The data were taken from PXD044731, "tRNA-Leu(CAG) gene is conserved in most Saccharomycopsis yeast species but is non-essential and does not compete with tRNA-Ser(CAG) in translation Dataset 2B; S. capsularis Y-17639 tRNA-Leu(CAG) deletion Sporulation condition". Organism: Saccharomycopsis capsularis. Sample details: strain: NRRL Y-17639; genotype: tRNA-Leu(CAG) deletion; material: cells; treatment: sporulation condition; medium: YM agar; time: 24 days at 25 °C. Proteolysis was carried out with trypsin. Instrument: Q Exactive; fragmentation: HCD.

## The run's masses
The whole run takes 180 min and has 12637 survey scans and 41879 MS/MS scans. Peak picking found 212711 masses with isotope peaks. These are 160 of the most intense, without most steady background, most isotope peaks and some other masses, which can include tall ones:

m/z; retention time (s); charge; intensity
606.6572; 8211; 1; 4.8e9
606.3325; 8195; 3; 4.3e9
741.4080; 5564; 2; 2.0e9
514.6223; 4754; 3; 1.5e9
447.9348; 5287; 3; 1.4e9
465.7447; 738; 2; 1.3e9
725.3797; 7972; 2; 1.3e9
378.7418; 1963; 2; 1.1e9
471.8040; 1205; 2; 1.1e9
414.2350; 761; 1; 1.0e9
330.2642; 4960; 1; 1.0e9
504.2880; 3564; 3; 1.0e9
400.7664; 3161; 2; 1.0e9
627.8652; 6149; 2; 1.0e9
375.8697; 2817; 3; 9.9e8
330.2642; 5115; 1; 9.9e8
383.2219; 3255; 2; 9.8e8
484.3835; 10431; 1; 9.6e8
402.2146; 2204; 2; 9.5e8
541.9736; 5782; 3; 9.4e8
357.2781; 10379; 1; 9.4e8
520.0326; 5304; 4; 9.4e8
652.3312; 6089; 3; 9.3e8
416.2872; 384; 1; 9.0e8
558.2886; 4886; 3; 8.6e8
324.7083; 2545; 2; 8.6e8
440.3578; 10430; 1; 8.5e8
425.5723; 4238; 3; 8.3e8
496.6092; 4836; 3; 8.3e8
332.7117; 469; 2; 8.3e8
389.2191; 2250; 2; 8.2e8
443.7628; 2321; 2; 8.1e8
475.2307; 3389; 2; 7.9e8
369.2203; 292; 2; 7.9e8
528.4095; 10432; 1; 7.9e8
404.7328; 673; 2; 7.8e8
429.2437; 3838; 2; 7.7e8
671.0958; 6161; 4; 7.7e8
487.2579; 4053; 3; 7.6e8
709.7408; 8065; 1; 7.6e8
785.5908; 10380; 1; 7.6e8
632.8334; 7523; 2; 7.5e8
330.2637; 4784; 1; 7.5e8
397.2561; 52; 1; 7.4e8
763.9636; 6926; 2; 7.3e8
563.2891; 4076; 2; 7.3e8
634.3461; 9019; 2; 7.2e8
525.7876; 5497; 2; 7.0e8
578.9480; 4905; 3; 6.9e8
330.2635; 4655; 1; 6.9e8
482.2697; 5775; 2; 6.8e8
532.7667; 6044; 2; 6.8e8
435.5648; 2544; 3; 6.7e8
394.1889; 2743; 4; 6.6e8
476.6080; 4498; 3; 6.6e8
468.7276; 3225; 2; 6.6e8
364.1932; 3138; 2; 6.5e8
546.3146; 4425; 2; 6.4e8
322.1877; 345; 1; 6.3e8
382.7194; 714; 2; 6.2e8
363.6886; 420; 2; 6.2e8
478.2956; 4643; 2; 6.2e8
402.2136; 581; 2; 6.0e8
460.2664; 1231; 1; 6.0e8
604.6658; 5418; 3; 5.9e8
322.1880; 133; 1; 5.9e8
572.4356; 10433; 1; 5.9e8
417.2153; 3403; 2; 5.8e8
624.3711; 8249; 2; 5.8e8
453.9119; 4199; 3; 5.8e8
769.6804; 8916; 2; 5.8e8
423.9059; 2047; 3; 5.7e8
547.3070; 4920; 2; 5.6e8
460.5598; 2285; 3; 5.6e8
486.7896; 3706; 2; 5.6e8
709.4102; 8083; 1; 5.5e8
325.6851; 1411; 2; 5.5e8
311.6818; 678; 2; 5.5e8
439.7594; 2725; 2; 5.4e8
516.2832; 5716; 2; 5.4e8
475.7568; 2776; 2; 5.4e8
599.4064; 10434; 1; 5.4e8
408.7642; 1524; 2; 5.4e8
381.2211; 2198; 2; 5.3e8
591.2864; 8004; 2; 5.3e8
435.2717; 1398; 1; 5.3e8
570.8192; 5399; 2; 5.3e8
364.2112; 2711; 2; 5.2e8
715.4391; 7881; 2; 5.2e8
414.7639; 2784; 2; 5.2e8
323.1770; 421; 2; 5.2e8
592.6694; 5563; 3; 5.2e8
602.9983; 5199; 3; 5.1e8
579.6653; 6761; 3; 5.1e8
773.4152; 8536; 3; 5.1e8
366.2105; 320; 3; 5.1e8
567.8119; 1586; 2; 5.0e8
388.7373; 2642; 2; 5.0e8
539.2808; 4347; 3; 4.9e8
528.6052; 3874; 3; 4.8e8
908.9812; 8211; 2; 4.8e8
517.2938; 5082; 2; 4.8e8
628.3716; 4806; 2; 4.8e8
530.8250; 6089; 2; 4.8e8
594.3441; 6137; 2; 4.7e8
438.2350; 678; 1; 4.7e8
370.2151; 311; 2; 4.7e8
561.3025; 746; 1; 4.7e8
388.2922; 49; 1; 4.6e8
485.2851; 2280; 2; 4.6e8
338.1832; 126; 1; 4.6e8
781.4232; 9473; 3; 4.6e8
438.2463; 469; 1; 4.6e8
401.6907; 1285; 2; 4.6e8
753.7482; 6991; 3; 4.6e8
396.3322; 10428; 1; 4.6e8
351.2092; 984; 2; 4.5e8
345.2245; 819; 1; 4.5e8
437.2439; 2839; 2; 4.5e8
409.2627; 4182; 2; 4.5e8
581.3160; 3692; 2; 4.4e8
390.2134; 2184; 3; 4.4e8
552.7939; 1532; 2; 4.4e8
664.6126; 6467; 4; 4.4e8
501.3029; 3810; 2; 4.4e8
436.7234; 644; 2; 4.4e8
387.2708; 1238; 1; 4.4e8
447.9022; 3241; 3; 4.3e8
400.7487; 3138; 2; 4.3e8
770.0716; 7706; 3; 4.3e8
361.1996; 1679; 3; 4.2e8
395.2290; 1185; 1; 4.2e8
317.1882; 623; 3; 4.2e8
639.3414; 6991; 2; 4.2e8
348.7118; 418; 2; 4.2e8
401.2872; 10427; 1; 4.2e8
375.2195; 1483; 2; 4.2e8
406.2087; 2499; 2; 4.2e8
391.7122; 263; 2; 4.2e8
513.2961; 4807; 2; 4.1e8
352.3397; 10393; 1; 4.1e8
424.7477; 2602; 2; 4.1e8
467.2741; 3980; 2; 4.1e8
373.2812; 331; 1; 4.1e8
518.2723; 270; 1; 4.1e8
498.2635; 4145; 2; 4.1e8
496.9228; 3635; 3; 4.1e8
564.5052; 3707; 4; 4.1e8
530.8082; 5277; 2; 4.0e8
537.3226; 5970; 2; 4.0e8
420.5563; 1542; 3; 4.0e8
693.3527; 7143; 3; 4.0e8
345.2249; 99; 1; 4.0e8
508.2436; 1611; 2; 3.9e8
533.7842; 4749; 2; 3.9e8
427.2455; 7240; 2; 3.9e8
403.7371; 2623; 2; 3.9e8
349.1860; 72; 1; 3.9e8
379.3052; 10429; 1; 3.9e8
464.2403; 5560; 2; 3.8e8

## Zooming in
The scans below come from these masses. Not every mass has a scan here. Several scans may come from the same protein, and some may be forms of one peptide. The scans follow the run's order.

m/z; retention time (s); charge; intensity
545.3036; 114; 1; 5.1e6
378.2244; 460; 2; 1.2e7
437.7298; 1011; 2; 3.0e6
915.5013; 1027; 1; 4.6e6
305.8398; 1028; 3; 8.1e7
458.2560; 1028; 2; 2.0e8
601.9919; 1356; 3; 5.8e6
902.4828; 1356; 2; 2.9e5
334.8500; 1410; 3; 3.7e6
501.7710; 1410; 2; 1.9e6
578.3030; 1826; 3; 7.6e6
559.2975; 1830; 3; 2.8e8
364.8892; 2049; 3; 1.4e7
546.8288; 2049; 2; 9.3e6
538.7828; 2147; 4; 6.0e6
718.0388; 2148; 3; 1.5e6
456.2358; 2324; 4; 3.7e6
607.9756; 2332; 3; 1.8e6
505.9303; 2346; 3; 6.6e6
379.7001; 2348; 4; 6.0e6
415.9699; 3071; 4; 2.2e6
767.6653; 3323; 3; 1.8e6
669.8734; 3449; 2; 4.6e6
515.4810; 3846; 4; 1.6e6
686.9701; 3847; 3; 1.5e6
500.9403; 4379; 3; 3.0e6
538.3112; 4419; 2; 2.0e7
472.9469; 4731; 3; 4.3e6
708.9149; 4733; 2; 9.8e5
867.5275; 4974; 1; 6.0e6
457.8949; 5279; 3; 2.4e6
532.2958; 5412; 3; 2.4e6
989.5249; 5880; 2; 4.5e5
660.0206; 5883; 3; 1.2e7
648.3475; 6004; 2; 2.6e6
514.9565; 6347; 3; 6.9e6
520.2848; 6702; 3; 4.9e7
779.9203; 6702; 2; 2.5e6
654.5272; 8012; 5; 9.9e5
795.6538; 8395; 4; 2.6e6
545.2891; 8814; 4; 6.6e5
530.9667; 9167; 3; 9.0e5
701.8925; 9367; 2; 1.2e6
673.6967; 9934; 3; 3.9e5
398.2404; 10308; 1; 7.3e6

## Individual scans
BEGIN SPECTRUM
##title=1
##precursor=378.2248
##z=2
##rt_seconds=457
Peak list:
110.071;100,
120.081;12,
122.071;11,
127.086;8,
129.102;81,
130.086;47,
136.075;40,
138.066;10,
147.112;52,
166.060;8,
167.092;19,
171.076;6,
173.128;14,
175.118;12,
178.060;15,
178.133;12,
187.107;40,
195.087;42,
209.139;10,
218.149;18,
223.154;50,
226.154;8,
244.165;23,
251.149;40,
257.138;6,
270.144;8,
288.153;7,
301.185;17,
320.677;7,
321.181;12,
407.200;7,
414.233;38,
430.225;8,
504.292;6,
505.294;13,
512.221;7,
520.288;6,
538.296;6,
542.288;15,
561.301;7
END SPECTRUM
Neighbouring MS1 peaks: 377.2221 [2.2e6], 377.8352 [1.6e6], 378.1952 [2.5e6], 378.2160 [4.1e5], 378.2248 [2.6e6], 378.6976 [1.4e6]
Plausible peptides:
- HISSLAK - good, 85%
- another sequence or form - speculative, 15%
Peak labels: 110.071 = immonium H, 129.102 = y1-H2O, 130.086 = y1-NH3, 147.112 = y1, 218.149 = y2, 223.154 = a2, 251.149 = b2, 270.144 = internal ISS-H2O, 288.153 = internal ISS, 407.200 = b4-H2O, 505.294 = y5, 520.288 = b5-H2O, 538.296 = b5

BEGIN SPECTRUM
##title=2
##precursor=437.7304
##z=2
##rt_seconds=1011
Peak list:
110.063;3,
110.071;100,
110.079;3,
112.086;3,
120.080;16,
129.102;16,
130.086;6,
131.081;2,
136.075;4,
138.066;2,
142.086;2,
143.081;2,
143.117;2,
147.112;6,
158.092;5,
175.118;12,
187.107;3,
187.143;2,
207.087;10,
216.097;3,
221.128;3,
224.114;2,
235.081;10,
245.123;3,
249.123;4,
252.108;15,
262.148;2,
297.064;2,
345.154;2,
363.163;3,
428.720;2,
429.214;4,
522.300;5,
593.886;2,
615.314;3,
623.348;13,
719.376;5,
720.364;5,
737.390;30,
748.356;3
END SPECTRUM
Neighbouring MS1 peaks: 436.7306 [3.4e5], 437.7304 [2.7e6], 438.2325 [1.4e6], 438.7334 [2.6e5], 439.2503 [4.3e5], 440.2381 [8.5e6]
Plausible peptides:
- HNTFISR - firm, 99%
Peak labels: 110.071 = immonium H, 112.086 = immonium R-NH3, 120.080 = immonium F, 158.092 = y1-NH3, 175.118 = y1, 216.097 = internal NT, 221.128 = internal TF-CO, 224.114 = a2, 235.081 = b2-NH3, 245.123 = y2-NH3, 249.123 = internal TF, 252.108 = b2, 262.148 = y2, 345.154 = internal NTF-H2O, 363.163 = internal NTF, 428.720 = prec-H2O++, 429.214 = prec-NH3++, 522.300 = y4, 623.348 = y5, 719.376 = y6-H2O, 720.364 = y6-NH3, 737.390 = y6

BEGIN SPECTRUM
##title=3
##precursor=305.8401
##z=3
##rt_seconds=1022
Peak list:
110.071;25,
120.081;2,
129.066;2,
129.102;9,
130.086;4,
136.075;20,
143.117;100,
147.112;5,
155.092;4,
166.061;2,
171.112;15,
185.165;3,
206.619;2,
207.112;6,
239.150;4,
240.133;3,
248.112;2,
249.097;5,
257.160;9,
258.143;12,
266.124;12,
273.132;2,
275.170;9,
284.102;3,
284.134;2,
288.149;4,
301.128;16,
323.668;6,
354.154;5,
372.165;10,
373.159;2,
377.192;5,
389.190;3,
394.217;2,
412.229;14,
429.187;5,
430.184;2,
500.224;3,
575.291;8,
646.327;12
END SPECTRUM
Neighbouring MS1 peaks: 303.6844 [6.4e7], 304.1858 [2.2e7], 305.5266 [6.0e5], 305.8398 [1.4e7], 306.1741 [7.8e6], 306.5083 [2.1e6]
Plausible peptides:
- GLVAYHQK - firm, 99%
Peak labels: 110.071 = immonium H, 129.102 = y1-H2O, 130.086 = y1-NH3, 136.075 = immonium Y, 143.117 = a2, 147.112 = y1, 171.112 = b2, 206.619 = y3++, 257.160 = y2-H2O, 258.143 = y2-NH3, 266.124 = internal HQ, 273.132 = internal YH-CO, 275.170 = y2, 288.149 = y4++, 301.128 = internal YH, 323.668 = y5++, 372.165 = internal AYH, 394.217 = y3-H2O, 412.229 = y3, 429.187 = internal YHQ, 500.224 = internal AYHQ, 575.291 = y4, 646.327 = y5

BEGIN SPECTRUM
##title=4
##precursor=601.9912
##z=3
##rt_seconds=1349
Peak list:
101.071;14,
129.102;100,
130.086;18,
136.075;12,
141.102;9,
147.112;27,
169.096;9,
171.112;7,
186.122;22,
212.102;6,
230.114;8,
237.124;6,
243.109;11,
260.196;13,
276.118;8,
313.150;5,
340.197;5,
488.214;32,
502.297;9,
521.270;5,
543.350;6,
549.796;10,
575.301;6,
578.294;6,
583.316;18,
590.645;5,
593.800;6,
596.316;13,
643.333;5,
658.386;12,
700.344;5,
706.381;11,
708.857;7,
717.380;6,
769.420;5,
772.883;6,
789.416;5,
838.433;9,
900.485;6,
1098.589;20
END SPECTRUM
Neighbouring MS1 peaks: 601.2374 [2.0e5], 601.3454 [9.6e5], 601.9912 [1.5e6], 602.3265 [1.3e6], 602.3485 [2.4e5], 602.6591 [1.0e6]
Plausible peptides:
- KGATYGKPTNQGVNQLK - firm, 99%
Peak labels: 101.071 = immonium Q, 129.102 = y1-H2O, 130.086 = y1-NH3, 136.075 = immonium Y, 147.112 = y1, 169.096 = b2-NH3, 186.122 = b2, 212.102 = internal GAT-H2O, 230.114 = internal GAT, 243.109 = internal NQ, 260.196 = y2, 313.150 = internal PTN, 340.197 = b4-H2O, 502.297 = y4, 521.270 = b5, 549.796 = y10++, 578.294 = b6, 593.800 = b12-NH3++, 596.316 = prec-NH3+++, 643.333 = b13-NH3++, 658.386 = y6, 700.344 = b14-NH3++, 706.381 = b7, 708.857 = b14++, 769.420 = y7-NH3, 772.883 = b15++, 838.433 = y16++, 900.485 = y8, 1098.589 = y10

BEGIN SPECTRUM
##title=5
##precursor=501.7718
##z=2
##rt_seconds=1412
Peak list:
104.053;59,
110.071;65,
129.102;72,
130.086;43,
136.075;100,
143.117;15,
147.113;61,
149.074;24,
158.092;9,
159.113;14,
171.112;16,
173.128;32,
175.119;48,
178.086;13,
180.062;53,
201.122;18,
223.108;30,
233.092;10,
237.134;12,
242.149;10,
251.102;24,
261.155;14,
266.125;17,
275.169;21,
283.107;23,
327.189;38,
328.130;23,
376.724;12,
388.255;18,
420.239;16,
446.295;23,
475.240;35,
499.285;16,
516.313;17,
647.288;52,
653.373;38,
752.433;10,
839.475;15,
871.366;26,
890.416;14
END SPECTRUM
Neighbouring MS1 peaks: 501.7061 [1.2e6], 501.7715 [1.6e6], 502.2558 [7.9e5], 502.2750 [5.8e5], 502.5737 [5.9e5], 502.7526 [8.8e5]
Plausible peptides:
- YSVHQIGAK - firm, 99%
Peak labels: 110.071 = immonium H, 129.102 = y1-H2O, 130.086 = y1-NH3, 136.075 = immonium Y, 143.117 = internal IG-CO, 147.113 = y1, 171.112 = internal IG, 201.122 = y2-NH3, 223.108 = a2, 233.092 = b2-H2O, 237.134 = internal VH, 242.149 = internal QI, 251.102 = b2, 266.125 = internal HQ, 275.169 = y3, 327.189 = y6++, 376.724 = y7++, 388.255 = y4, 420.239 = y8++, 499.285 = y5-NH3, 516.313 = y5, 653.373 = y6, 752.433 = y7, 839.475 = y8

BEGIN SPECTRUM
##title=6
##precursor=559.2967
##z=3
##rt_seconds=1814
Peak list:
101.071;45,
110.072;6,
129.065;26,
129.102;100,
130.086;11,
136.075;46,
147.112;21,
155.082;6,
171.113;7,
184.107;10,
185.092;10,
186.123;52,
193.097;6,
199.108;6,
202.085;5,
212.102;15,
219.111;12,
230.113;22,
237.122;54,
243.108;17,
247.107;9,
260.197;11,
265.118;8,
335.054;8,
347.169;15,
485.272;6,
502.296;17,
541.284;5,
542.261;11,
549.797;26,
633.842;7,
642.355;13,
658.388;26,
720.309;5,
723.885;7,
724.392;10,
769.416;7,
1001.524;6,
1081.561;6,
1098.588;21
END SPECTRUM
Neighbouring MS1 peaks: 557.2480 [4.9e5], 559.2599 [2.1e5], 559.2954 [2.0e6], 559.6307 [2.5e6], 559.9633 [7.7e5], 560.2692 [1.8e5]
Against scan 4, this peptide measures about 128.08 Da lighter. The peaks in common include scan 4's y1, y2, y4, y6, y10 and y10++.
Plausible peptides:
- GATYGKPTNQGVNQLK - firm, 99%
Peak labels: 101.071 = a2, 129.065 = b2, 129.102 = y1-H2O, 130.086 = y1-NH3, 136.075 = immonium Y, 147.112 = y1, 171.113 = internal PT-CO, 186.123 = internal GK, 199.108 = internal PT, 212.102 = b3-H2O, 230.113 = b3, 237.122 = internal TY-CO, 243.108 = internal NQ, 247.107 = internal TY-H2O, 260.197 = y2, 265.118 = internal TY, 485.272 = y4-NH3, 502.296 = y4, 541.284 = y10-NH3++, 549.797 = y10++, 633.842 = y12-NH3++, 642.355 = y12++, 658.388 = y6, 723.885 = y13++, 724.392 = y13++ M+1, 769.416 = y7-NH3, 1081.561 = y10-NH3, 1098.588 = y10

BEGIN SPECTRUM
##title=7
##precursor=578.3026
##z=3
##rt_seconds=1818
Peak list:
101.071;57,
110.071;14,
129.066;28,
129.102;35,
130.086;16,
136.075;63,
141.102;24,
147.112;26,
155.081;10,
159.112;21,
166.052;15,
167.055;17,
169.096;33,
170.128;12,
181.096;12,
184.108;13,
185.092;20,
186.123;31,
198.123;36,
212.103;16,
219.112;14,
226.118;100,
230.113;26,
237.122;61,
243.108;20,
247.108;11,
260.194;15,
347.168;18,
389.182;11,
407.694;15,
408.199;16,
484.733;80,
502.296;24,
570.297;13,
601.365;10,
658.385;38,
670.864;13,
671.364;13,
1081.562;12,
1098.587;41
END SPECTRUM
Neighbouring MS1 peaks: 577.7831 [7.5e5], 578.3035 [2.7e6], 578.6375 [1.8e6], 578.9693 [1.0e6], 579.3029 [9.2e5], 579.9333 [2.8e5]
Against scan 6, this peptide measures about 57.02 Da heavier. Shared peaks include that scan's b2, b3, y1, y2, y4, y6 and y10. Shifted by that mass, divided by the ion's charge: scan 6's y12++ to 670.864.
Plausible peptides:
- GATYGK(cam)PTNQGVNQLK - fair, 75%
- another sequence or form - speculative, 25%
Peak labels: 101.071 = a2, 129.066 = b2, 129.102 = y1-H2O, 130.086 = y1-NH3, 136.075 = immonium Y, 147.112 = y1, 212.103 = b3-H2O, 230.113 = b3, 260.194 = y2, 502.296 = y4, 601.365 = y5, 658.385 = y6, 670.864 = y12++, 671.364 = y12++ M+1, 1081.562 = y10-NH3, 1098.587 = y10

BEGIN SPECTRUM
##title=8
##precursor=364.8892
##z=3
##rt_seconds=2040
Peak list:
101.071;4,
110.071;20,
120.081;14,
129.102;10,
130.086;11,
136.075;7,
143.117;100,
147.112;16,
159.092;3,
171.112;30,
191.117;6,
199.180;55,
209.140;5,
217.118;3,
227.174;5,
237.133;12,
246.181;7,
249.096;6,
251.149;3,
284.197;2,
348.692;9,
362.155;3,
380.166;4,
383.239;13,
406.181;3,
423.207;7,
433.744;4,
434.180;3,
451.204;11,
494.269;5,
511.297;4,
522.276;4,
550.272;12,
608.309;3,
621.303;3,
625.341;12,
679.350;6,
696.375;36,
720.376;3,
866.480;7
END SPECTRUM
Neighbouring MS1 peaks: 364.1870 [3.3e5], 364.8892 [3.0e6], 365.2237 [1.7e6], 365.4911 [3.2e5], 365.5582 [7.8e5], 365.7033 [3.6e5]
Plausible peptides:
- IIGIANQHVK - firm, 99%
Peak labels: 101.071 = immonium Q, 110.071 = immonium H, 129.102 = y1-H2O, 130.086 = y1-NH3, 143.117 = internal IG-CO, 147.112 = y1, 171.112 = internal IG, 199.180 = a2, 209.140 = internal HV-CO, 227.174 = b2, 237.133 = internal HV, 246.181 = y2, 284.197 = b3, 348.692 = y6++, 380.166 = internal NQH, 383.239 = y3, 433.744 = y8++, 451.204 = internal ANQH, 494.269 = y4-NH3, 511.297 = y4, 608.309 = y5-NH3, 625.341 = y5, 679.350 = y6-NH3, 696.375 = y6, 866.480 = y8

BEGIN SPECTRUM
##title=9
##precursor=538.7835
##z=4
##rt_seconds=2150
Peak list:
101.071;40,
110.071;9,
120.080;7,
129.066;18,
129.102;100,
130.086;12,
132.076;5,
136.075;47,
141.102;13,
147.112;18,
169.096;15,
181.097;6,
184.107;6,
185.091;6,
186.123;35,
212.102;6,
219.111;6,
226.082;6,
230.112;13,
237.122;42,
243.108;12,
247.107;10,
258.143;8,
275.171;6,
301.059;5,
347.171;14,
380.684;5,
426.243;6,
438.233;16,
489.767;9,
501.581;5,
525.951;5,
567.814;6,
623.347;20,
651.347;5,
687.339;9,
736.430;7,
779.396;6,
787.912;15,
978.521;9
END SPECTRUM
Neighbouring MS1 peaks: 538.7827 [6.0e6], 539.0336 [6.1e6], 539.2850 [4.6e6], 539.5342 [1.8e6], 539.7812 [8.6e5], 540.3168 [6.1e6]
Relative to scan 6, the neutral mass is about 476.24 Da heavier. Recurring here: that scan's b2, b3 and y1. Moved by the same mass, divided by the ion's charge: that scan's y2 to 736.430 (y5 here), y4 to 978.521 (y7 here), y10++ to 787.912 (y13++ here).
Plausible peptides:
- GATYGKPTNQGVNQLK(cam)YQK - good, 90%
Peak labels: 101.071 = a2, 129.066 = b2, 129.102 = y1-H2O, 130.086 = y1-NH3, 136.075 = immonium Y, 147.112 = y1, 186.123 = internal GK, 212.102 = b3-H2O, 230.112 = b3, 243.108 = internal NQ, 258.143 = y2-NH3, 275.171 = y2, 438.233 = y3, 489.767 = y7++, 567.814 = y9++, 623.347 = y4, 736.430 = y5, 779.396 = y13-NH3++, 787.912 = y13++, 978.521 = y7

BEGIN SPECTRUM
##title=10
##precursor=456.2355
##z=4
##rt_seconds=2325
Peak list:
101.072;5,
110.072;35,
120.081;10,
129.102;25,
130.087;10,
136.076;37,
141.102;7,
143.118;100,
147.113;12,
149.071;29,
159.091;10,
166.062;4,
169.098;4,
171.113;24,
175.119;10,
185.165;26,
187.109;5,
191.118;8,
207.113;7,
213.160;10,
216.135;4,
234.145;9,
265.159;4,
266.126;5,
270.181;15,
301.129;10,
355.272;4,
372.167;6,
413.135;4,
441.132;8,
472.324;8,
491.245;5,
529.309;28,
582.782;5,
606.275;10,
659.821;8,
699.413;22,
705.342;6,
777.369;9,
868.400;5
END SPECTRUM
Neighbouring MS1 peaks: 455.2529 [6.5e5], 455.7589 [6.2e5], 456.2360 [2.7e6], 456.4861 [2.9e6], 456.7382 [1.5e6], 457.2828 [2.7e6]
Compared with scan 3, the neutral mass is about 906.41 Da heavier. Recurring here: scan 3's b2 and y1. Moved by the same mass, divided by the ion's charge: that scan's y3++ to 659.821 (y10++ here).
Plausible peptides:
- GLVAYHQK(cam)YVDEQSK - tentative, 60%
- GLVAYH(cam)QKYVDEQSK - speculative, 15%
- another sequence or form - speculative, 25%
Positional isomers that this scan does not fully resolve.
Peak labels, assuming the first: 101.072 = immonium Q, 110.072 = immonium H, 129.102 = y1-H2O, 130.087 = y1-NH3, 136.076 = immonium Y, 143.118 = a2, 147.113 = y1, 171.113 = b2, 185.165 = internal LV-CO, 213.160 = internal LV, 216.135 = y2-H2O, 234.145 = y2, 266.126 = internal HQ, 270.181 = b3, 301.129 = internal YH, 372.167 = internal AYH, 491.245 = y4, 582.782 = y9-NH3++, 606.275 = y5, 659.821 = y10++, 705.342 = y6, 868.400 = y7

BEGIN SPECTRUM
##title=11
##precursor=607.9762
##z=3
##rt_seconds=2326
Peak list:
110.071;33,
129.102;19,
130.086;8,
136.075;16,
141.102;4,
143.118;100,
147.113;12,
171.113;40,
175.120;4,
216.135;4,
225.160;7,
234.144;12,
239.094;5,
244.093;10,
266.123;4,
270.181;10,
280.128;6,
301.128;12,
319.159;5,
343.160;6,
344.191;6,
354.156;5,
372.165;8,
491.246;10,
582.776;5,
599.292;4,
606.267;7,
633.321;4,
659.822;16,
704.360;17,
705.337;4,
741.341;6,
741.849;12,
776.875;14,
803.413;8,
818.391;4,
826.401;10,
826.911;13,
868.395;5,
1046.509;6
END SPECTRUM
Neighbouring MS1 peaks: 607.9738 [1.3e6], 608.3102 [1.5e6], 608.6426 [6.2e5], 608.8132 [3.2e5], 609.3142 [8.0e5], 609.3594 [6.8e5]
Relative to scan 3, the neutral mass is about 906.41 Da heavier. Shared peaks include scan 3's b2 and y1. Shifted by that mass, divided by the ion's charge: scan 3's y3++ to 659.822 (y10++ here), y4++ to 741.341 (y11++ here), y5++ to 776.875 (y12++ here).
Plausible peptides:
- GLVAYHQK(cam)YVDEQSK - tentative, 60%
- GLVAYH(cam)QKYVDEQSK - speculative, 15%
- another sequence or form - speculative, 25%
Positional isomers that this scan does not fully resolve.
Peak labels, assuming the first: 110.071 = immonium H, 129.102 = y1-H2O, 130.086 = y1-NH3, 136.075 = immonium Y, 143.118 = a2, 147.113 = y1, 171.113 = b2, 216.135 = y2-H2O, 234.144 = y2, 266.123 = internal HQ, 270.181 = b3, 301.128 = internal YH, 344.191 = y3-H2O, 372.165 = internal AYH, 491.246 = y4, 582.776 = y9-NH3++, 606.267 = y5, 659.822 = y10++, 705.337 = y6, 741.341 = y11++, 776.875 = y12++, 826.401 = y13++, 868.395 = y7

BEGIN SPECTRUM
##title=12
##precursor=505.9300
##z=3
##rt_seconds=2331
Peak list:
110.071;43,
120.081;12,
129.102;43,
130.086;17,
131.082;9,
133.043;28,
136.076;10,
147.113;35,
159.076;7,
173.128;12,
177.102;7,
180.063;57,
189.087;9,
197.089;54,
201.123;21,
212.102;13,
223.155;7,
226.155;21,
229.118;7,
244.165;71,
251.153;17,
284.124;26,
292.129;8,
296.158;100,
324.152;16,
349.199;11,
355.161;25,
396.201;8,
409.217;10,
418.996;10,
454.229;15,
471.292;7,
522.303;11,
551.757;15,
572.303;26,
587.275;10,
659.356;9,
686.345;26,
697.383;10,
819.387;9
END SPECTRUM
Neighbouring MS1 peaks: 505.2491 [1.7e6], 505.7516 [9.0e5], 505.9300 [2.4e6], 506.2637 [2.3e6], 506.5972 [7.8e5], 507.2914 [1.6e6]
Plausible peptides:
- ASIHLHC(cam)PEGAVPK - firm, 99%
Peak labels: 110.071 = immonium H, 129.102 = y1-H2O, 130.086 = y1-NH3, 131.082 = a2, 133.043 = immonium C(cam), 147.113 = y1, 159.076 = b2, 226.155 = y2-H2O, 244.165 = y2, 284.124 = internal PEG, 349.199 = y7++, 355.161 = internal PEGA, 409.217 = b4, 454.229 = internal PEGAV, 471.292 = y5, 522.303 = b5, 551.757 = b10++, 587.275 = b11++, 659.356 = b6, 697.383 = y7, 819.387 = b7

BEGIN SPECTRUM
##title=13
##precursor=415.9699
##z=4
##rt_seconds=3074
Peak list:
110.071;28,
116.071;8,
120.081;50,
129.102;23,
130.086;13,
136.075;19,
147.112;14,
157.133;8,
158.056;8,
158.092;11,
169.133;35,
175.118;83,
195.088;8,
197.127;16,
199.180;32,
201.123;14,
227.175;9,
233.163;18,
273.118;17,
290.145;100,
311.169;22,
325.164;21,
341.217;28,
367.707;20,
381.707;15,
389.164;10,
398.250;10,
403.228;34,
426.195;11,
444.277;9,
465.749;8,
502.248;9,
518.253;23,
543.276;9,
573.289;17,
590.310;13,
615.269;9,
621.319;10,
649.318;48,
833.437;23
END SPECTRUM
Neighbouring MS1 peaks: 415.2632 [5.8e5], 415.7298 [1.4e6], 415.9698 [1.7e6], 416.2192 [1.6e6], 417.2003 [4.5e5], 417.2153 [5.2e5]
Plausible peptides: not identified

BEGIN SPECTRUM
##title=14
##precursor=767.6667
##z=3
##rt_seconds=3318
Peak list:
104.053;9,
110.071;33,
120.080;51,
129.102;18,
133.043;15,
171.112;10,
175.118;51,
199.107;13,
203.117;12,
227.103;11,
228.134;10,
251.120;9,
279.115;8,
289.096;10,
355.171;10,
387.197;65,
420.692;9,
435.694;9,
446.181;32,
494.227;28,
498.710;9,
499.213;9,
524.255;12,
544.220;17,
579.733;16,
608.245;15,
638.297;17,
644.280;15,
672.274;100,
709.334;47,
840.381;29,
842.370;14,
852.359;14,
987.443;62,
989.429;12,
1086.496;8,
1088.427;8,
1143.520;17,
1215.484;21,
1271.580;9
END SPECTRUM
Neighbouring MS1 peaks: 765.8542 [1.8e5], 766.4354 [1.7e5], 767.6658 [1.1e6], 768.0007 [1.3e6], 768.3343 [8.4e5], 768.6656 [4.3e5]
Plausible peptides: unassigned

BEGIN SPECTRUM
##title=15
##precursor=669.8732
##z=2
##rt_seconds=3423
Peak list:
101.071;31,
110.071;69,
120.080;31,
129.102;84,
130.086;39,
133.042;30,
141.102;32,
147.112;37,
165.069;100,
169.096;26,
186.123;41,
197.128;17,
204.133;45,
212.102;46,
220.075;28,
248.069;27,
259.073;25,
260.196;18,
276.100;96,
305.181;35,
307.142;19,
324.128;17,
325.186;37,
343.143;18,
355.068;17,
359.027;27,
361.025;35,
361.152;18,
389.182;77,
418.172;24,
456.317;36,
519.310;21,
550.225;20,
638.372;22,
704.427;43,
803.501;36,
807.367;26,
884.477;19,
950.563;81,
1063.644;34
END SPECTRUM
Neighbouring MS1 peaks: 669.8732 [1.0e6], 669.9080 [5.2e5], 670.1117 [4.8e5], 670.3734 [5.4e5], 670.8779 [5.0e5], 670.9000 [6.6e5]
Plausible peptides:
- M(ox)QIFVK(cam)TLTGK - good, 90%
Peak labels: 101.071 = immonium Q, 120.080 = immonium F, 129.102 = y1-H2O, 130.086 = y1-NH3, 147.112 = y1, 186.123 = y2-H2O, 204.133 = y2, 212.102 = b2-CH4SO, 259.073 = b2-NH3, 276.100 = b2, 305.181 = y3, 325.186 = b3-CH4SO, 389.182 = b3, 519.310 = y5, 704.427 = y6, 803.501 = y7, 950.563 = y8, 1063.644 = y9

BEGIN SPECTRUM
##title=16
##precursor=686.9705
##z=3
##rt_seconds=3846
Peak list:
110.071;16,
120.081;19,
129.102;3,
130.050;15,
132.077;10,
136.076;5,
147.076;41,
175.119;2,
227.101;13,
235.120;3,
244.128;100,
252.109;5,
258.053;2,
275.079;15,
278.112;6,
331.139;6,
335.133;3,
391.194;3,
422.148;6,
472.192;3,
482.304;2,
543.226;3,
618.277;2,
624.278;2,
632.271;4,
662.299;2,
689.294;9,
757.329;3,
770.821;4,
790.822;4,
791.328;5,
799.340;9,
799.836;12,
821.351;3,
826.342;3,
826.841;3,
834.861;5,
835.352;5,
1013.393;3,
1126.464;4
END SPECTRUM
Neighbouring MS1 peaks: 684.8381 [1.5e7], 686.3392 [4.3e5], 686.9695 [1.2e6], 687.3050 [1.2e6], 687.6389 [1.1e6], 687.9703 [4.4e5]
Plausible peptides:
- NC(cam)FPHHGYIHNYGAFPQ - firm, 99%
Peak labels: 110.071 = immonium H, 120.081 = immonium F, 130.050 = y1-NH3, 136.076 = immonium Y, 147.076 = y1, 227.101 = y2-NH3, 244.128 = y2, 252.109 = internal HN, 258.053 = b2-NH3, 275.079 = b2, 278.112 = internal NY, 335.133 = internal NYG, 391.194 = y3, 422.148 = b3, 472.192 = internal HNYG, 632.271 = b10++, 689.294 = b11++, 770.821 = b12++, 790.822 = b13-NH3++, 791.328 = b13-NH3++ M+1, 799.340 = b13++, 799.836 = b13++ M+1, 826.342 = b14-NH3++, 826.841 = b14-NH3++ M+1, 834.861 = b14++, 1013.393 = b8

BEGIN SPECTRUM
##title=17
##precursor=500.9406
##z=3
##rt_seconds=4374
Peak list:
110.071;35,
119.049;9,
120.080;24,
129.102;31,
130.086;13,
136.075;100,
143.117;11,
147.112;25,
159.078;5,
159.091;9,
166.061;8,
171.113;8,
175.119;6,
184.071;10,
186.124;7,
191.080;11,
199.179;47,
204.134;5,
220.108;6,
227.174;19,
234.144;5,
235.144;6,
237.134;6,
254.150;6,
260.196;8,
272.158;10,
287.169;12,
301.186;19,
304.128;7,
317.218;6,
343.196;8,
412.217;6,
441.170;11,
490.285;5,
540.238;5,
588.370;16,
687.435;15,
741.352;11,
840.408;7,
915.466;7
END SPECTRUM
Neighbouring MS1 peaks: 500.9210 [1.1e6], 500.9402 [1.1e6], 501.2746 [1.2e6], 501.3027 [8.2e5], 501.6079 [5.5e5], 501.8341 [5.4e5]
Plausible peptides:
- LLLGTYVSSHEPGK - good, 90%
Peak labels: 110.071 = immonium H, 129.102 = y1-H2O, 130.086 = y1-NH3, 136.075 = immonium Y, 143.117 = internal LG-CO, 147.112 = y1, 171.113 = internal LG, 186.124 = y2-H2O, 199.179 = a2, 204.134 = y2, 227.174 = b2, 254.150 = internal LGT-H2O, 272.158 = internal LGT, 301.186 = y3, 412.217 = y4-H2O, 441.170 = internal SSHE, 741.352 = y7, 840.408 = y8

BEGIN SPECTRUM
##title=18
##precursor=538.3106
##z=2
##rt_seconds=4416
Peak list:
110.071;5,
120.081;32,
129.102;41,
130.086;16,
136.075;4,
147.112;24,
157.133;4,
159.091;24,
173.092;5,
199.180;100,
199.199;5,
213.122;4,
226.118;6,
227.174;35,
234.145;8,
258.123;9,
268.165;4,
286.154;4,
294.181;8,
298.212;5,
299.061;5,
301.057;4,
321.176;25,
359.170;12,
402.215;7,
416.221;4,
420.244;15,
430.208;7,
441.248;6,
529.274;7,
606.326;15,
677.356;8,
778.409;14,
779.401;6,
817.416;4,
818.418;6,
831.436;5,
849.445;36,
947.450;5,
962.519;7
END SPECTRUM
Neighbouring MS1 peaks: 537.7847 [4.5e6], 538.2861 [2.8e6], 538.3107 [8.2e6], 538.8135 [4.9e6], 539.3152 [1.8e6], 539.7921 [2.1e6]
Plausible peptides:
- ILATAWVSSK - firm, 99%
Peak labels: 129.102 = y1-H2O, 130.086 = y1-NH3, 147.112 = y1, 159.091 = immonium W, 173.092 = internal AT, 199.180 = a2, 227.174 = b2, 234.145 = y2, 258.123 = internal AW, 286.154 = internal WV, 298.212 = b3, 321.176 = y3, 359.170 = internal TAW, 416.221 = y8-H2O++, 420.244 = y4, 430.208 = internal ATAW, 606.326 = y5, 677.356 = y6, 778.409 = y7, 831.436 = y8-H2O, 849.445 = y8, 962.519 = y9

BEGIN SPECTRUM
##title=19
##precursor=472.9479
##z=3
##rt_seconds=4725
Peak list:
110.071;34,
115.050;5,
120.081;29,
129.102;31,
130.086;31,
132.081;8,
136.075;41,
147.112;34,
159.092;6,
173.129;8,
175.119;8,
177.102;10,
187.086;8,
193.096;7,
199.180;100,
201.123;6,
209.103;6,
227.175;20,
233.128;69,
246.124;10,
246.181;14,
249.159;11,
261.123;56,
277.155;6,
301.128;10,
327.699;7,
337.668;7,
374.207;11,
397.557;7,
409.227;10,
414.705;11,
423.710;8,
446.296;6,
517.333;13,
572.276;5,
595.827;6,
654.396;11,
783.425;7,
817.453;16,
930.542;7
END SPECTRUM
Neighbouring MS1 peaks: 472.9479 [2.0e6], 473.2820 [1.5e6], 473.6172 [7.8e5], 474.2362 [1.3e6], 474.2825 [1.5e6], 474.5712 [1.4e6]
Plausible peptides:
- LIPYIYHATVVK - firm, 99%
Peak labels: 110.071 = immonium H, 129.102 = y1-H2O, 130.086 = y1-NH3, 136.075 = immonium Y, 147.112 = y1, 173.129 = y3++, 199.180 = a2, 201.123 = internal TV, 209.103 = internal HA, 227.175 = b2, 233.128 = internal PY-CO, 246.181 = y2, 249.159 = internal YI-CO, 261.123 = internal PY, 277.155 = internal YI, 301.128 = internal YH, 327.699 = y6++, 374.207 = internal IPY, 397.557 = y10+++, 409.227 = y7++, 446.296 = y4, 517.333 = y5, 595.827 = y10++, 654.396 = y6, 817.453 = y7, 930.542 = y8

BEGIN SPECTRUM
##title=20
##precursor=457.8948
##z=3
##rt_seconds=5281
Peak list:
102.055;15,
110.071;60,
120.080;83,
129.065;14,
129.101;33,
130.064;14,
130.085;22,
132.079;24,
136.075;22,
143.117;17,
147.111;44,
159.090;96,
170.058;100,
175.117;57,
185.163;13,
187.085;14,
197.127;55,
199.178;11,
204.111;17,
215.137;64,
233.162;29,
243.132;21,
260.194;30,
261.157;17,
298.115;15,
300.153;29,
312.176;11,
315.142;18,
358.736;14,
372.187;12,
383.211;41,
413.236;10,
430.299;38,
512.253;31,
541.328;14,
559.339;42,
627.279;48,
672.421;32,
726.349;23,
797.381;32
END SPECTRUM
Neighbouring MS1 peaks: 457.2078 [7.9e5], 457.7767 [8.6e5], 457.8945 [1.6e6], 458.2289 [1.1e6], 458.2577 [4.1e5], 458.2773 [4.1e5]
Plausible peptides:
- WQFLAVDEAHR - good, 90%
Peak labels: 102.055 = immonium E, 110.071 = immonium H, 120.080 = immonium F, 159.090 = immonium W, 175.117 = y1, 233.162 = internal FL-CO, 261.157 = internal FL, 298.115 = b2-NH3, 312.176 = y2, 315.142 = b2, 383.211 = y3, 512.253 = y4, 627.279 = y5, 726.349 = y6, 797.381 = y7

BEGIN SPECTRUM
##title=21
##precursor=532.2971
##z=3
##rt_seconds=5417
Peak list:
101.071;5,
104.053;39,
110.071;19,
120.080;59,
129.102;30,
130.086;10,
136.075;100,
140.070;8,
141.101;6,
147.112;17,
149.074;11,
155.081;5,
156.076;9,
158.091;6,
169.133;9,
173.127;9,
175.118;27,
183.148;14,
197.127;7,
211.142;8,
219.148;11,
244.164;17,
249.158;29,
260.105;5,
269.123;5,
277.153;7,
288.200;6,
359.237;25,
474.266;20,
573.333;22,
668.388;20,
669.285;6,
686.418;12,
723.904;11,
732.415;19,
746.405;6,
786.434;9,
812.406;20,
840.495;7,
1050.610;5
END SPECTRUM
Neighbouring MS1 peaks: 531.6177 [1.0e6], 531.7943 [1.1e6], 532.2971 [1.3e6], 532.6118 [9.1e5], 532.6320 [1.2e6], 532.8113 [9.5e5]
Plausible peptides:
- MQERPIGPLVDALR - firm, 99%
Peak labels: 101.071 = immonium Q, 104.053 = immonium M, 158.091 = y1-NH3, 175.118 = y1, 260.105 = b2, 288.200 = y2, 359.237 = y3, 474.266 = y4, 573.333 = y5, 668.388 = y12++, 686.418 = y6, 723.904 = y13-NH3++, 732.415 = y13++, 812.406 = b7, 840.495 = y8

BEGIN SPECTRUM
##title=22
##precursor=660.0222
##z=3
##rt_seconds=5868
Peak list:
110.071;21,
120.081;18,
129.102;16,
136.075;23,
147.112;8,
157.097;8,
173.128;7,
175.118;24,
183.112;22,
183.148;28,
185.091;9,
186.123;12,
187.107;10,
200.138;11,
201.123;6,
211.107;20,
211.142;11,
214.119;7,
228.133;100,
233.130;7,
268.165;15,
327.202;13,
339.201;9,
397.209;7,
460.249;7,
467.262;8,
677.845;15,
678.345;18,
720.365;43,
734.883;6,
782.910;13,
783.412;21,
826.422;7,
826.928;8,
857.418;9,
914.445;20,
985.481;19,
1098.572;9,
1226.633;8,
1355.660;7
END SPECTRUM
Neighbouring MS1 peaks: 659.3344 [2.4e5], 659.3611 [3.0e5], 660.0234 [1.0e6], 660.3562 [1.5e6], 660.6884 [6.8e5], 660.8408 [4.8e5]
Plausible peptides:
- LNVSPLGAGALAGHPYGIDR - firm, 99%
Peak labels: 110.071 = immonium H, 136.075 = immonium Y, 157.097 = internal SP-CO, 175.118 = y1, 183.148 = internal PL-CO, 185.091 = internal SP, 186.123 = internal NV-CO, 187.107 = internal VS, 200.138 = a2, 211.107 = b2-NH3, 211.142 = internal PL, 214.119 = internal NV, 228.133 = b2, 268.165 = internal PLG, 327.202 = b3, 339.201 = internal PLGA, 397.209 = b4-NH3, 460.249 = y4, 467.262 = internal PLGAGA, 677.845 = y14++, 678.345 = y14++ M+1, 720.365 = y6, 782.910 = y16++, 783.412 = y16++ M+1, 826.422 = y17++, 826.928 = y17++ M+1, 857.418 = y7, 914.445 = y8, 985.481 = y9, 1098.572 = y10, 1226.633 = y12

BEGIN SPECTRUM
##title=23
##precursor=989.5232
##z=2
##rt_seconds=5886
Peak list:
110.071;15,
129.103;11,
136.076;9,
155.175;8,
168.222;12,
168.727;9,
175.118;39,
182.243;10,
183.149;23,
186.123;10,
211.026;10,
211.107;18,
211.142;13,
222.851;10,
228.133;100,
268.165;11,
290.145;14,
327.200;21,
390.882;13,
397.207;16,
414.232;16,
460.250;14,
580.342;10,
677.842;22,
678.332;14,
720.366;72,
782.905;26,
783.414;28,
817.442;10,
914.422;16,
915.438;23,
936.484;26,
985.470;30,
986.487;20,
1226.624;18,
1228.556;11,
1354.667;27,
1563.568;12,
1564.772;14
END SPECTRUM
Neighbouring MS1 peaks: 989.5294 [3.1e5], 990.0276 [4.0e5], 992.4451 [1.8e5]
The same neutral mass as scan 22, in a different charge state and at about the same time. Shared peaks include that scan's b3, y1, y4, y6, y9, y12, y14++ and y16++.
Plausible peptides:
- LNVSPLGAGALAGHPYGIDR - firm, 99%
Peak labels: 110.071 = immonium H, 136.076 = immonium Y, 175.118 = y1, 183.149 = internal PL-CO, 211.107 = b2-NH3, 211.142 = internal PL, 228.133 = b2, 268.165 = internal PLG, 290.145 = y2, 327.200 = b3, 397.207 = b4-NH3, 414.232 = b4, 460.250 = y4, 677.842 = y14++, 720.366 = y6, 782.905 = y16++, 985.470 = y9, 1226.624 = y12, 1354.667 = y14

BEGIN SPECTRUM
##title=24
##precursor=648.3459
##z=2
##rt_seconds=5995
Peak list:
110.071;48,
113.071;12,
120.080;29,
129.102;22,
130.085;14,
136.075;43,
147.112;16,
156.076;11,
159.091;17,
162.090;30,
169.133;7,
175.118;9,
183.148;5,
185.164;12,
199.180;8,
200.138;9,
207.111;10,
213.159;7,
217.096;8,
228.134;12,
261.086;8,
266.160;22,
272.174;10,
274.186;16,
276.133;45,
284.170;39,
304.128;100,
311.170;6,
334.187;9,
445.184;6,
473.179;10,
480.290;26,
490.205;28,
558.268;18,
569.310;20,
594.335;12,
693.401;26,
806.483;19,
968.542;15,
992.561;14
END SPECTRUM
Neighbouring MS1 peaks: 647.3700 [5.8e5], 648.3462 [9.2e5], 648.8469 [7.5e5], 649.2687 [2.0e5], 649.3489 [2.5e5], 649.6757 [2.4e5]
Plausible peptides:
- (+26)-YNWIVNPVHK - good, 85%
- another sequence or form - speculative, 15%
Peak labels: 110.071 = immonium H, 129.102 = y1-H2O, 130.085 = y1-NH3, 136.075 = immonium Y, 147.112 = y1, 159.091 = immonium W, 162.090 = a1, 185.164 = internal IV-CO, 213.159 = internal IV, 266.160 = y2-H2O, 276.133 = a2, 284.170 = y2, 304.128 = b2, 311.170 = internal VNP, 334.187 = internal PVH, 473.179 = b3-NH3, 480.290 = y4, 490.205 = b3, 594.335 = y5, 693.401 = y6, 806.483 = y7, 992.561 = y8

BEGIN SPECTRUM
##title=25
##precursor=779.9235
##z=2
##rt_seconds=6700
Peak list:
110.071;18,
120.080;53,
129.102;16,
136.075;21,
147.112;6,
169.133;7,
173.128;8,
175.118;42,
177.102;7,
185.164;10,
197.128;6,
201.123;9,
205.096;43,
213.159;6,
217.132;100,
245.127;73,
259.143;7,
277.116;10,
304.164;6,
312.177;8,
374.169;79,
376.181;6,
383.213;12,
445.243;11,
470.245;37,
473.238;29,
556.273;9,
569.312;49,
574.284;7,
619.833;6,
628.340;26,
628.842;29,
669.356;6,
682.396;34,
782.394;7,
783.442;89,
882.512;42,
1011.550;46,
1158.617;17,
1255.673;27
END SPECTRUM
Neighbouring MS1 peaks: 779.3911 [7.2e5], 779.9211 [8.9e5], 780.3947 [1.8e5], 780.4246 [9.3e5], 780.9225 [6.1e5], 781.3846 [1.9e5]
Plausible peptides:
- FGVPFEVTIVSAHR - firm, 99%
Peak labels: 110.071 = immonium H, 120.080 = immonium F, 169.133 = internal VP-CO, 173.128 = internal VT-CO, 175.118 = y1, 177.102 = a2, 185.164 = internal IV-CO, 197.128 = internal VP, 201.123 = internal VT, 205.096 = b2, 213.159 = internal IV, 217.132 = internal PF-CO, 245.127 = internal PF, 277.116 = internal FE, 304.164 = b3, 312.177 = y2, 374.169 = internal PFE, 383.213 = y3, 470.245 = y4, 473.238 = internal VPFE, 569.312 = y5, 574.284 = internal PFEVT, 619.833 = y11-NH3++, 628.340 = y11++, 628.842 = y11++ M+1, 669.356 = y12-NH3++, 682.396 = y6, 783.442 = y7, 882.512 = y8, 1011.550 = y9, 1158.617 = y10, 1255.673 = y11

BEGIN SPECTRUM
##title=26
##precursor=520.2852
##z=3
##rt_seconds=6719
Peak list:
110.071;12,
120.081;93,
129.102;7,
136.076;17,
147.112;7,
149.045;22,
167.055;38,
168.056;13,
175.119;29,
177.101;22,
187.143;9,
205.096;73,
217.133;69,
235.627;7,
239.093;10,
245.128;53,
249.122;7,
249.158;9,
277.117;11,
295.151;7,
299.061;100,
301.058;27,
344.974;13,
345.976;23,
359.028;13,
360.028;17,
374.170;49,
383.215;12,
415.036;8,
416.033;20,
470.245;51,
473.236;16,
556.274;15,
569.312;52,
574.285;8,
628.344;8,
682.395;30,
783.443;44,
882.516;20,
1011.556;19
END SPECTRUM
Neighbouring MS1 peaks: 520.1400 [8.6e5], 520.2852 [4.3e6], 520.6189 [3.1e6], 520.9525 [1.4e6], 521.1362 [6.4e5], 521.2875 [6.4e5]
Same neutral mass as scan 25, in a different charge state and at about the same time. Shared peaks include that scan's y3, y4, y5, y6, y7, y8, y9 and y11++.
Plausible peptides:
- FGVPFEVTIVSAHR - firm, 99%
Peak labels: 110.071 = immonium H, 120.081 = immonium F, 175.119 = y1, 177.101 = a2, 205.096 = b2, 217.133 = internal PF-CO, 235.627 = y4++, 245.128 = internal PF, 249.122 = internal FE-CO, 277.117 = internal FE, 295.151 = y2-NH3, 374.170 = internal PFE, 383.215 = y3, 470.245 = y4, 473.236 = internal VPFE, 569.312 = y5, 574.285 = internal PFEVT, 628.344 = y11++, 682.395 = y6, 783.443 = y7, 882.516 = y8, 1011.556 = y9

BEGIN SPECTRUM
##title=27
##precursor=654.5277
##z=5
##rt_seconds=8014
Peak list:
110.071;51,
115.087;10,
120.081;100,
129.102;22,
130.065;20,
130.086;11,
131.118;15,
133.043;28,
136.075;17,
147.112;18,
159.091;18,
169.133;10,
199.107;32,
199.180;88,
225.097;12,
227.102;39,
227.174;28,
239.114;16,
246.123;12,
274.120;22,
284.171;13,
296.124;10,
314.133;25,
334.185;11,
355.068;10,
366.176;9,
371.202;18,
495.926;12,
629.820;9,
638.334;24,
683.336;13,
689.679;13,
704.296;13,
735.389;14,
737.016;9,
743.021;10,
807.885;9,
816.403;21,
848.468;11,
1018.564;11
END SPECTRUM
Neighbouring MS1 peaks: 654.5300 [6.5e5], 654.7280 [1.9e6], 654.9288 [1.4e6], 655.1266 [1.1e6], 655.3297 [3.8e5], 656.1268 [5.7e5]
Plausible peptides:
- LLPESWGFLC(cam)PVHTPDGSPC(cam)GLLNHLSHK - good, 90%
Peak labels: 110.071 = immonium H, 120.081 = immonium F, 129.102 = y1-H2O, 130.086 = y1-NH3, 133.043 = immonium C(cam), 147.112 = y1, 159.091 = immonium W, 199.107 = internal TP, 199.180 = a2, 225.097 = internal SH, 227.102 = internal PE, 227.174 = b2, 239.114 = internal HT, 246.123 = internal SW-CO, 274.120 = internal SW, 284.171 = y2, 296.124 = internal PES-H2O, 314.133 = internal PES, 334.185 = internal PVH, 371.202 = y3, 629.820 = y11-NH3++, 638.334 = y11++, 704.296 = internal PESWGF, 735.389 = y6, 807.885 = y15-NH3++, 816.403 = y15++, 848.468 = y7, 1018.564 = y9

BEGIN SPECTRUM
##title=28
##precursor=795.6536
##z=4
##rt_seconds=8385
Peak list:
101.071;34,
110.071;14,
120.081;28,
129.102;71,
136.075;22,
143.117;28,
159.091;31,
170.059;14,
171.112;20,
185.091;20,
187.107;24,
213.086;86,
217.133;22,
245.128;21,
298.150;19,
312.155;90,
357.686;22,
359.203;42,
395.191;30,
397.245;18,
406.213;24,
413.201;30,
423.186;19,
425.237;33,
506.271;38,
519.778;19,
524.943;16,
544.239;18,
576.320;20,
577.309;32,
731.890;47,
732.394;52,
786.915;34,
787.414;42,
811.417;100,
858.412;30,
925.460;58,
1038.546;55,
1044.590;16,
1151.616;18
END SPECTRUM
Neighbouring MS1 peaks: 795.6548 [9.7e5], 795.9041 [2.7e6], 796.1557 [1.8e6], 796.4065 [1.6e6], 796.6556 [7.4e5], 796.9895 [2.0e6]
Plausible peptides:
- KWPTVDMPFSETGIQPDVIINPHAFPSR - good, 90%
Peak labels: 101.071 = immonium Q, 110.071 = immonium H, 120.081 = immonium F, 143.117 = internal GI-CO, 159.091 = immonium W, 171.112 = internal GI, 185.091 = internal PS, 213.086 = internal PD, 217.133 = internal PF-CO, 245.128 = internal PF, 298.150 = b2-NH3, 312.155 = internal PDV, 357.686 = y6++, 359.203 = y3, 406.213 = y7++, 413.201 = internal PTVD, 425.237 = internal PDVI, 506.271 = y4, 519.778 = y9++, 544.239 = internal PTVDM, 576.320 = y10++, 577.309 = y5, 731.890 = y13++, 732.394 = y13++ M+1, 786.915 = y14-H2O++, 787.414 = y14-NH3++, 811.417 = y7, 858.412 = b7, 925.460 = y8, 1038.546 = y9

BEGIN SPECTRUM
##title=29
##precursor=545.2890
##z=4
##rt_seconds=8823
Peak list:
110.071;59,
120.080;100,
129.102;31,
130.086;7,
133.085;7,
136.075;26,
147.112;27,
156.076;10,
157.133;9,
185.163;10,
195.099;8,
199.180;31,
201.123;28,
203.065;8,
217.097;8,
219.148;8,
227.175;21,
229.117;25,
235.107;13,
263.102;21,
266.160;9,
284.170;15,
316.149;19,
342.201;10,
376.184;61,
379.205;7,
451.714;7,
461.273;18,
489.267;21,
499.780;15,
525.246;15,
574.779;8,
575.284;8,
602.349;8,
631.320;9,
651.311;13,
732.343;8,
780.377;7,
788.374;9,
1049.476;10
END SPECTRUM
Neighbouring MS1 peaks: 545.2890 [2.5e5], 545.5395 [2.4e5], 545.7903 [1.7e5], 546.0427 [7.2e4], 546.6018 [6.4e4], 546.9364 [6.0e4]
Plausible peptides:
- FDLIILSDLVFNHTEHHK - firm, 99%
Peak labels: 110.071 = immonium H, 120.080 = immonium F, 129.102 = y1-H2O, 130.086 = y1-NH3, 147.112 = y1, 199.180 = internal LI-CO, 201.123 = internal LS, 203.065 = internal SD, 227.175 = internal LI, 229.117 = internal DL, 235.107 = a2, 263.102 = b2, 266.160 = y2-H2O, 284.170 = y2, 316.149 = internal LSD, 342.201 = internal DLI, 376.184 = b3, 451.714 = y7++, 461.273 = a4, 489.267 = b4, 525.246 = y8++, 574.779 = y9++, 575.284 = y9++ M+1, 602.349 = b5, 631.320 = y10++, 651.311 = y5, 732.343 = y12++, 780.377 = y13-NH3++, 788.374 = y6, 1049.476 = y8

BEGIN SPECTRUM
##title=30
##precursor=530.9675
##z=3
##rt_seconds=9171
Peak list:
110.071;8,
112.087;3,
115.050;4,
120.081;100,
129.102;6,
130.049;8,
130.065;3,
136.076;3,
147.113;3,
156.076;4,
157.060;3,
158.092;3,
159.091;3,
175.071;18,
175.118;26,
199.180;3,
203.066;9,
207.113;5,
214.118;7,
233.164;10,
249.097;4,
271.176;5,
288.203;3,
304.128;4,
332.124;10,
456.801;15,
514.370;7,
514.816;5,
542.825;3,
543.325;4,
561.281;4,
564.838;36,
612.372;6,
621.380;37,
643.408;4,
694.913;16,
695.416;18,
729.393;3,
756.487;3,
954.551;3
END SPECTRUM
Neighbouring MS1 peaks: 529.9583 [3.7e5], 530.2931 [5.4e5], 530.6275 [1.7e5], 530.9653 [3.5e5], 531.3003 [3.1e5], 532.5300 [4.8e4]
Plausible peptides:
- DSFLTDRLELLLR - firm, 99%
Peak labels: 112.087 = immonium R-NH3, 120.081 = immonium F, 158.092 = y1-NH3, 175.071 = a2, 175.118 = y1, 203.066 = b2, 271.176 = y2-NH3, 288.203 = y2, 332.124 = b3-H2O, 456.801 = y7++, 514.370 = y4, 564.838 = y9++, 612.372 = y10-H2O++, 621.380 = y10++, 643.408 = y5, 694.913 = y11++, 695.416 = y11++ M+1

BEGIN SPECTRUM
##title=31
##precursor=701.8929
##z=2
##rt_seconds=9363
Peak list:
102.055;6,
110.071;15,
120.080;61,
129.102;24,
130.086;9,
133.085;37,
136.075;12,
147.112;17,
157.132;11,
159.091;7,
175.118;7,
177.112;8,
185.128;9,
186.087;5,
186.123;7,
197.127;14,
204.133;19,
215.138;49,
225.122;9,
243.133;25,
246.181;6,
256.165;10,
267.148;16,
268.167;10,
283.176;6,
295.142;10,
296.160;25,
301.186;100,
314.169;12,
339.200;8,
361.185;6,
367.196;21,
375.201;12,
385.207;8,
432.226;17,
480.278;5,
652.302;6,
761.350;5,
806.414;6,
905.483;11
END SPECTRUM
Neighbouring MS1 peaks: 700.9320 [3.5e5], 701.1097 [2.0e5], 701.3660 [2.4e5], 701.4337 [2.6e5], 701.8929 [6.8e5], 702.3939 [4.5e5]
Plausible peptides:
- ELAALVNFLMPGK - firm, 99%
Peak labels: 102.055 = a1, 120.080 = immonium F, 129.102 = y1-H2O, 130.086 = y1-NH3, 147.112 = y1, 157.132 = internal LA-CO, 185.128 = internal LA, 186.123 = y2-H2O, 204.133 = y2, 215.138 = a2, 225.122 = b2-H2O, 243.133 = b2, 256.165 = internal LAA, 283.176 = y3-H2O, 296.160 = b3-H2O, 301.186 = y3, 314.169 = b3, 361.185 = internal VNF, 367.196 = b4-H2O, 375.201 = internal NFL, 385.207 = b4, 432.226 = y4, 480.278 = b5-H2O, 806.414 = y7, 905.483 = y8

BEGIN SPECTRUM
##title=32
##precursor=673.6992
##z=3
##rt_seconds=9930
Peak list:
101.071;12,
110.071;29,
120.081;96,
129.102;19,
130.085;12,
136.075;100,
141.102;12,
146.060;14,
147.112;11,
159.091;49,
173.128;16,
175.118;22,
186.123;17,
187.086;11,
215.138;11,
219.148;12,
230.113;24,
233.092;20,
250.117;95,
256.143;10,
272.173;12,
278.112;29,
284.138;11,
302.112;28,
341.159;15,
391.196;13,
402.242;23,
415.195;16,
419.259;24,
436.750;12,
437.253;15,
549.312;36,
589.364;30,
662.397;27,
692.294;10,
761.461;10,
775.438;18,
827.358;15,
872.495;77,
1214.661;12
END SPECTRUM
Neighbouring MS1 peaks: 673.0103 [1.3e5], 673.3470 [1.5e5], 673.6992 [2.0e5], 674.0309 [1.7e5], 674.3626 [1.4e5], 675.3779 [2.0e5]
Plausible peptides:
- NYLDWITQLPWGLK(cam)SK - fair, 75%
- another sequence or form - speculative, 25%
Peak labels: 101.071 = immonium Q, 129.102 = y1-H2O, 130.085 = y1-NH3, 136.075 = immonium Y, 147.112 = y1, 159.091 = immonium W, 215.138 = internal IT, 230.113 = internal TQ, 250.117 = a2, 256.143 = internal PW-CO, 278.112 = b2, 284.138 = internal PW, 302.112 = internal DW, 341.159 = internal PWG, 391.196 = b3, 415.195 = internal LDW, 419.259 = y3, 436.750 = y7++, 589.364 = y5, 692.294 = b5, 775.438 = y6, 872.495 = y7

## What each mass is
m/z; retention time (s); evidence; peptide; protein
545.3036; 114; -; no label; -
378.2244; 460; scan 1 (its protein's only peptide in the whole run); HISSLAK; C2H2-type domain-containing protein (A0AAV5QT37) (rests on one peptide)
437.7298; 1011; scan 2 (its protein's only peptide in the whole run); HNTFISR; SPX domain-containing inorganic phosphate transporter (A0AAV5QXR2) (rests on one peptide)
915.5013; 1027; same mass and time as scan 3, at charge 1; GLVAYHQK; Ribosomal 40S subunit protein S16B (A0AAV5QEW7)
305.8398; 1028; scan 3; GLVAYHQK; Ribosomal 40S subunit protein S16B (A0AAV5QEW7)
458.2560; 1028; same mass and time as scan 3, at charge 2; GLVAYHQK; Ribosomal 40S subunit protein S16B (A0AAV5QEW7)
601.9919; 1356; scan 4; KGATYGKPTNQGVNQLK; Ribosomal protein L15 (A0AAV5QIP2)
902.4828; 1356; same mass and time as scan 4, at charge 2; KGATYGKPTNQGVNQLK; Ribosomal protein L15 (A0AAV5QIP2)
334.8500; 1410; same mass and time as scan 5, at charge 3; YSVHQIGAK; Inorganic pyrophosphatase (A0AAV5QVN7)
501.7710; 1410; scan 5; YSVHQIGAK; Inorganic pyrophosphatase (A0AAV5QVN7)
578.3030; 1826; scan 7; GATYGK(cam)PTNQGVNQLK (uncertain); Ribosomal protein L15 (A0AAV5QIP2), if the peptide is right
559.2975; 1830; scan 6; GATYGKPTNQGVNQLK; Ribosomal protein L15 (A0AAV5QIP2)
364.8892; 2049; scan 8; IIGIANQHVK; Pentafunctional AROM polypeptide (A0AAV5QRL4)
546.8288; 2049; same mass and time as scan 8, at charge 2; IIGIANQHVK; Pentafunctional AROM polypeptide (A0AAV5QRL4)
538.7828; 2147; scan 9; GATYGKPTNQGVNQLK(cam)YQK; Ribosomal protein L15 (A0AAV5QIP2)
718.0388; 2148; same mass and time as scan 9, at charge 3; GATYGKPTNQGVNQLK(cam)YQK; Ribosomal protein L15 (A0AAV5QIP2)
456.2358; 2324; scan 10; GLVAYHQK(cam)YVDEQSK (uncertain); Ribosomal 40S subunit protein S16B (A0AAV5QEW7), if the peptide is right
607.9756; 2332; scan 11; GLVAYHQK(cam)YVDEQSK (uncertain); Ribosomal 40S subunit protein S16B (A0AAV5QEW7), if the peptide is right
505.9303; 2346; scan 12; ASIHLHC(cam)PEGAVPK; PIM1
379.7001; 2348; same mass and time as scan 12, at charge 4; ASIHLHC(cam)PEGAVPK; PIM1
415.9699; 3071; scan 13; no label; -
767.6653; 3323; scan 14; no label; -
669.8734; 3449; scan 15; M(ox)QIFVK(cam)TLTGK; Ubiquitin-ribosomal 40S subunit protein S31 fusion protein (A0AAV5QL33)
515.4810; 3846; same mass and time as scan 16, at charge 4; NC(cam)FPHHGYIHNYGAFPQ; Inorganic pyrophosphatase (A0AAV5QVN7)
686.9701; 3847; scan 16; NC(cam)FPHHGYIHNYGAFPQ; Inorganic pyrophosphatase (A0AAV5QVN7)
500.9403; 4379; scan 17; LLLGTYVSSHEPGK; Midasin (A0AAV5QNX6)
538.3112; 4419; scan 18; ILATAWVSSK; Caj1 protein (A0AAV5QRA0)
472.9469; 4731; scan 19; LIPYIYHATVVK; Saccharopine dehydrogenase [NADP(+), L-glutamate-forming] (A0AAV5QKR9)
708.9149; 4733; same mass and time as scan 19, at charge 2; LIPYIYHATVVK; Saccharopine dehydrogenase [NADP(+), L-glutamate-forming] (A0AAV5QKR9)
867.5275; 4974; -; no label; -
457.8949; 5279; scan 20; WQFLAVDEAHR; Chromatin-remodeling ATPase (A0AAV5QU85)
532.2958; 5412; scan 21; MQERPIGPLVDALR; Pentafunctional AROM polypeptide (A0AAV5QRL4)
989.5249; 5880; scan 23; LNVSPLGAGALAGHPYGIDR; argininosuccinate lyase (A0AAV5QP39)
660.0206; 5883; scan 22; LNVSPLGAGALAGHPYGIDR; argininosuccinate lyase (A0AAV5QP39)
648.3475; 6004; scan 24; (+26)-YNWIVNPVHK; Ribosomal protein L15 (A0AAV5QIP2)
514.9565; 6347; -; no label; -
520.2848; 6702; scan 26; FGVPFEVTIVSAHR; Phosphoribosylaminoimidazole carboxylase (A0AAV5QH96)
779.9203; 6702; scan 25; FGVPFEVTIVSAHR; Phosphoribosylaminoimidazole carboxylase (A0AAV5QH96)
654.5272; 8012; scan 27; LLPESWGFLC(cam)PVHTPDGSPC(cam)GLLNHLSHK; DNA-directed RNA polymerase (A0AAV5QJB3)
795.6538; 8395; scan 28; KWPTVDMPFSETGIQPDVIINPHAFPSR; DNA-directed RNA polymerase (A0AAV5QJB3)
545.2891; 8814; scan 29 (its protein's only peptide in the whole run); FDLIILSDLVFNHTEHHK; EFM7 (rests on one peptide)
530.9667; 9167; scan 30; DSFLTDRLELLLR; DNA-directed RNA polymerase (A0AAV5QJB3)
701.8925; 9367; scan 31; ELAALVNFLMPGK; Chromatin-remodeling ATPase (A0AAV5QU85)
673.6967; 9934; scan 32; NYLDWITQLPWGLK(cam)SK (uncertain); PIM1, if the peptide is right
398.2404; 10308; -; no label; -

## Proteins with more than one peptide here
- Scans 4, 6, 9 and 24: 4 peptides of Ribosomal protein L15 (DASC09_018760, A0AAV5QIP2, Saccharomycopsis crataegensis). These scans cover residues 77-96 and 148-157 of its 204 residues. Scan 7 may belong here too.
- Scans 5 and 16: 2 peptides of Inorganic pyrophosphatase (DASC09_063420, A0AAV5QVN7, Saccharomycopsis crataegensis). These scans cover residues 3-11 and 83-99 of its 287 residues.
- Scans 8 and 21: 2 peptides of Pentafunctional AROM polypeptide (DASC09_047580, A0AAV5QRL4, Saccharomycopsis crataegensis). These scans cover residues 509-522 and 727-736 of its 1532 residues.
- Scans 20 and 31: 2 peptides of Chromatin-remodeling ATPase (DASC09_058540, A0AAV5QU85, Saccharomycopsis crataegensis). These scans cover residues 558-568 and 602-614 of its 1460 residues.
- Scans 27, 28 and 30: 3 peptides of DNA-directed RNA polymerase (DASC09_022120, A0AAV5QJB3, Saccharomycopsis crataegensis). These scans cover residues 282-294, 499-527 and 905-932 of its 1169 residues.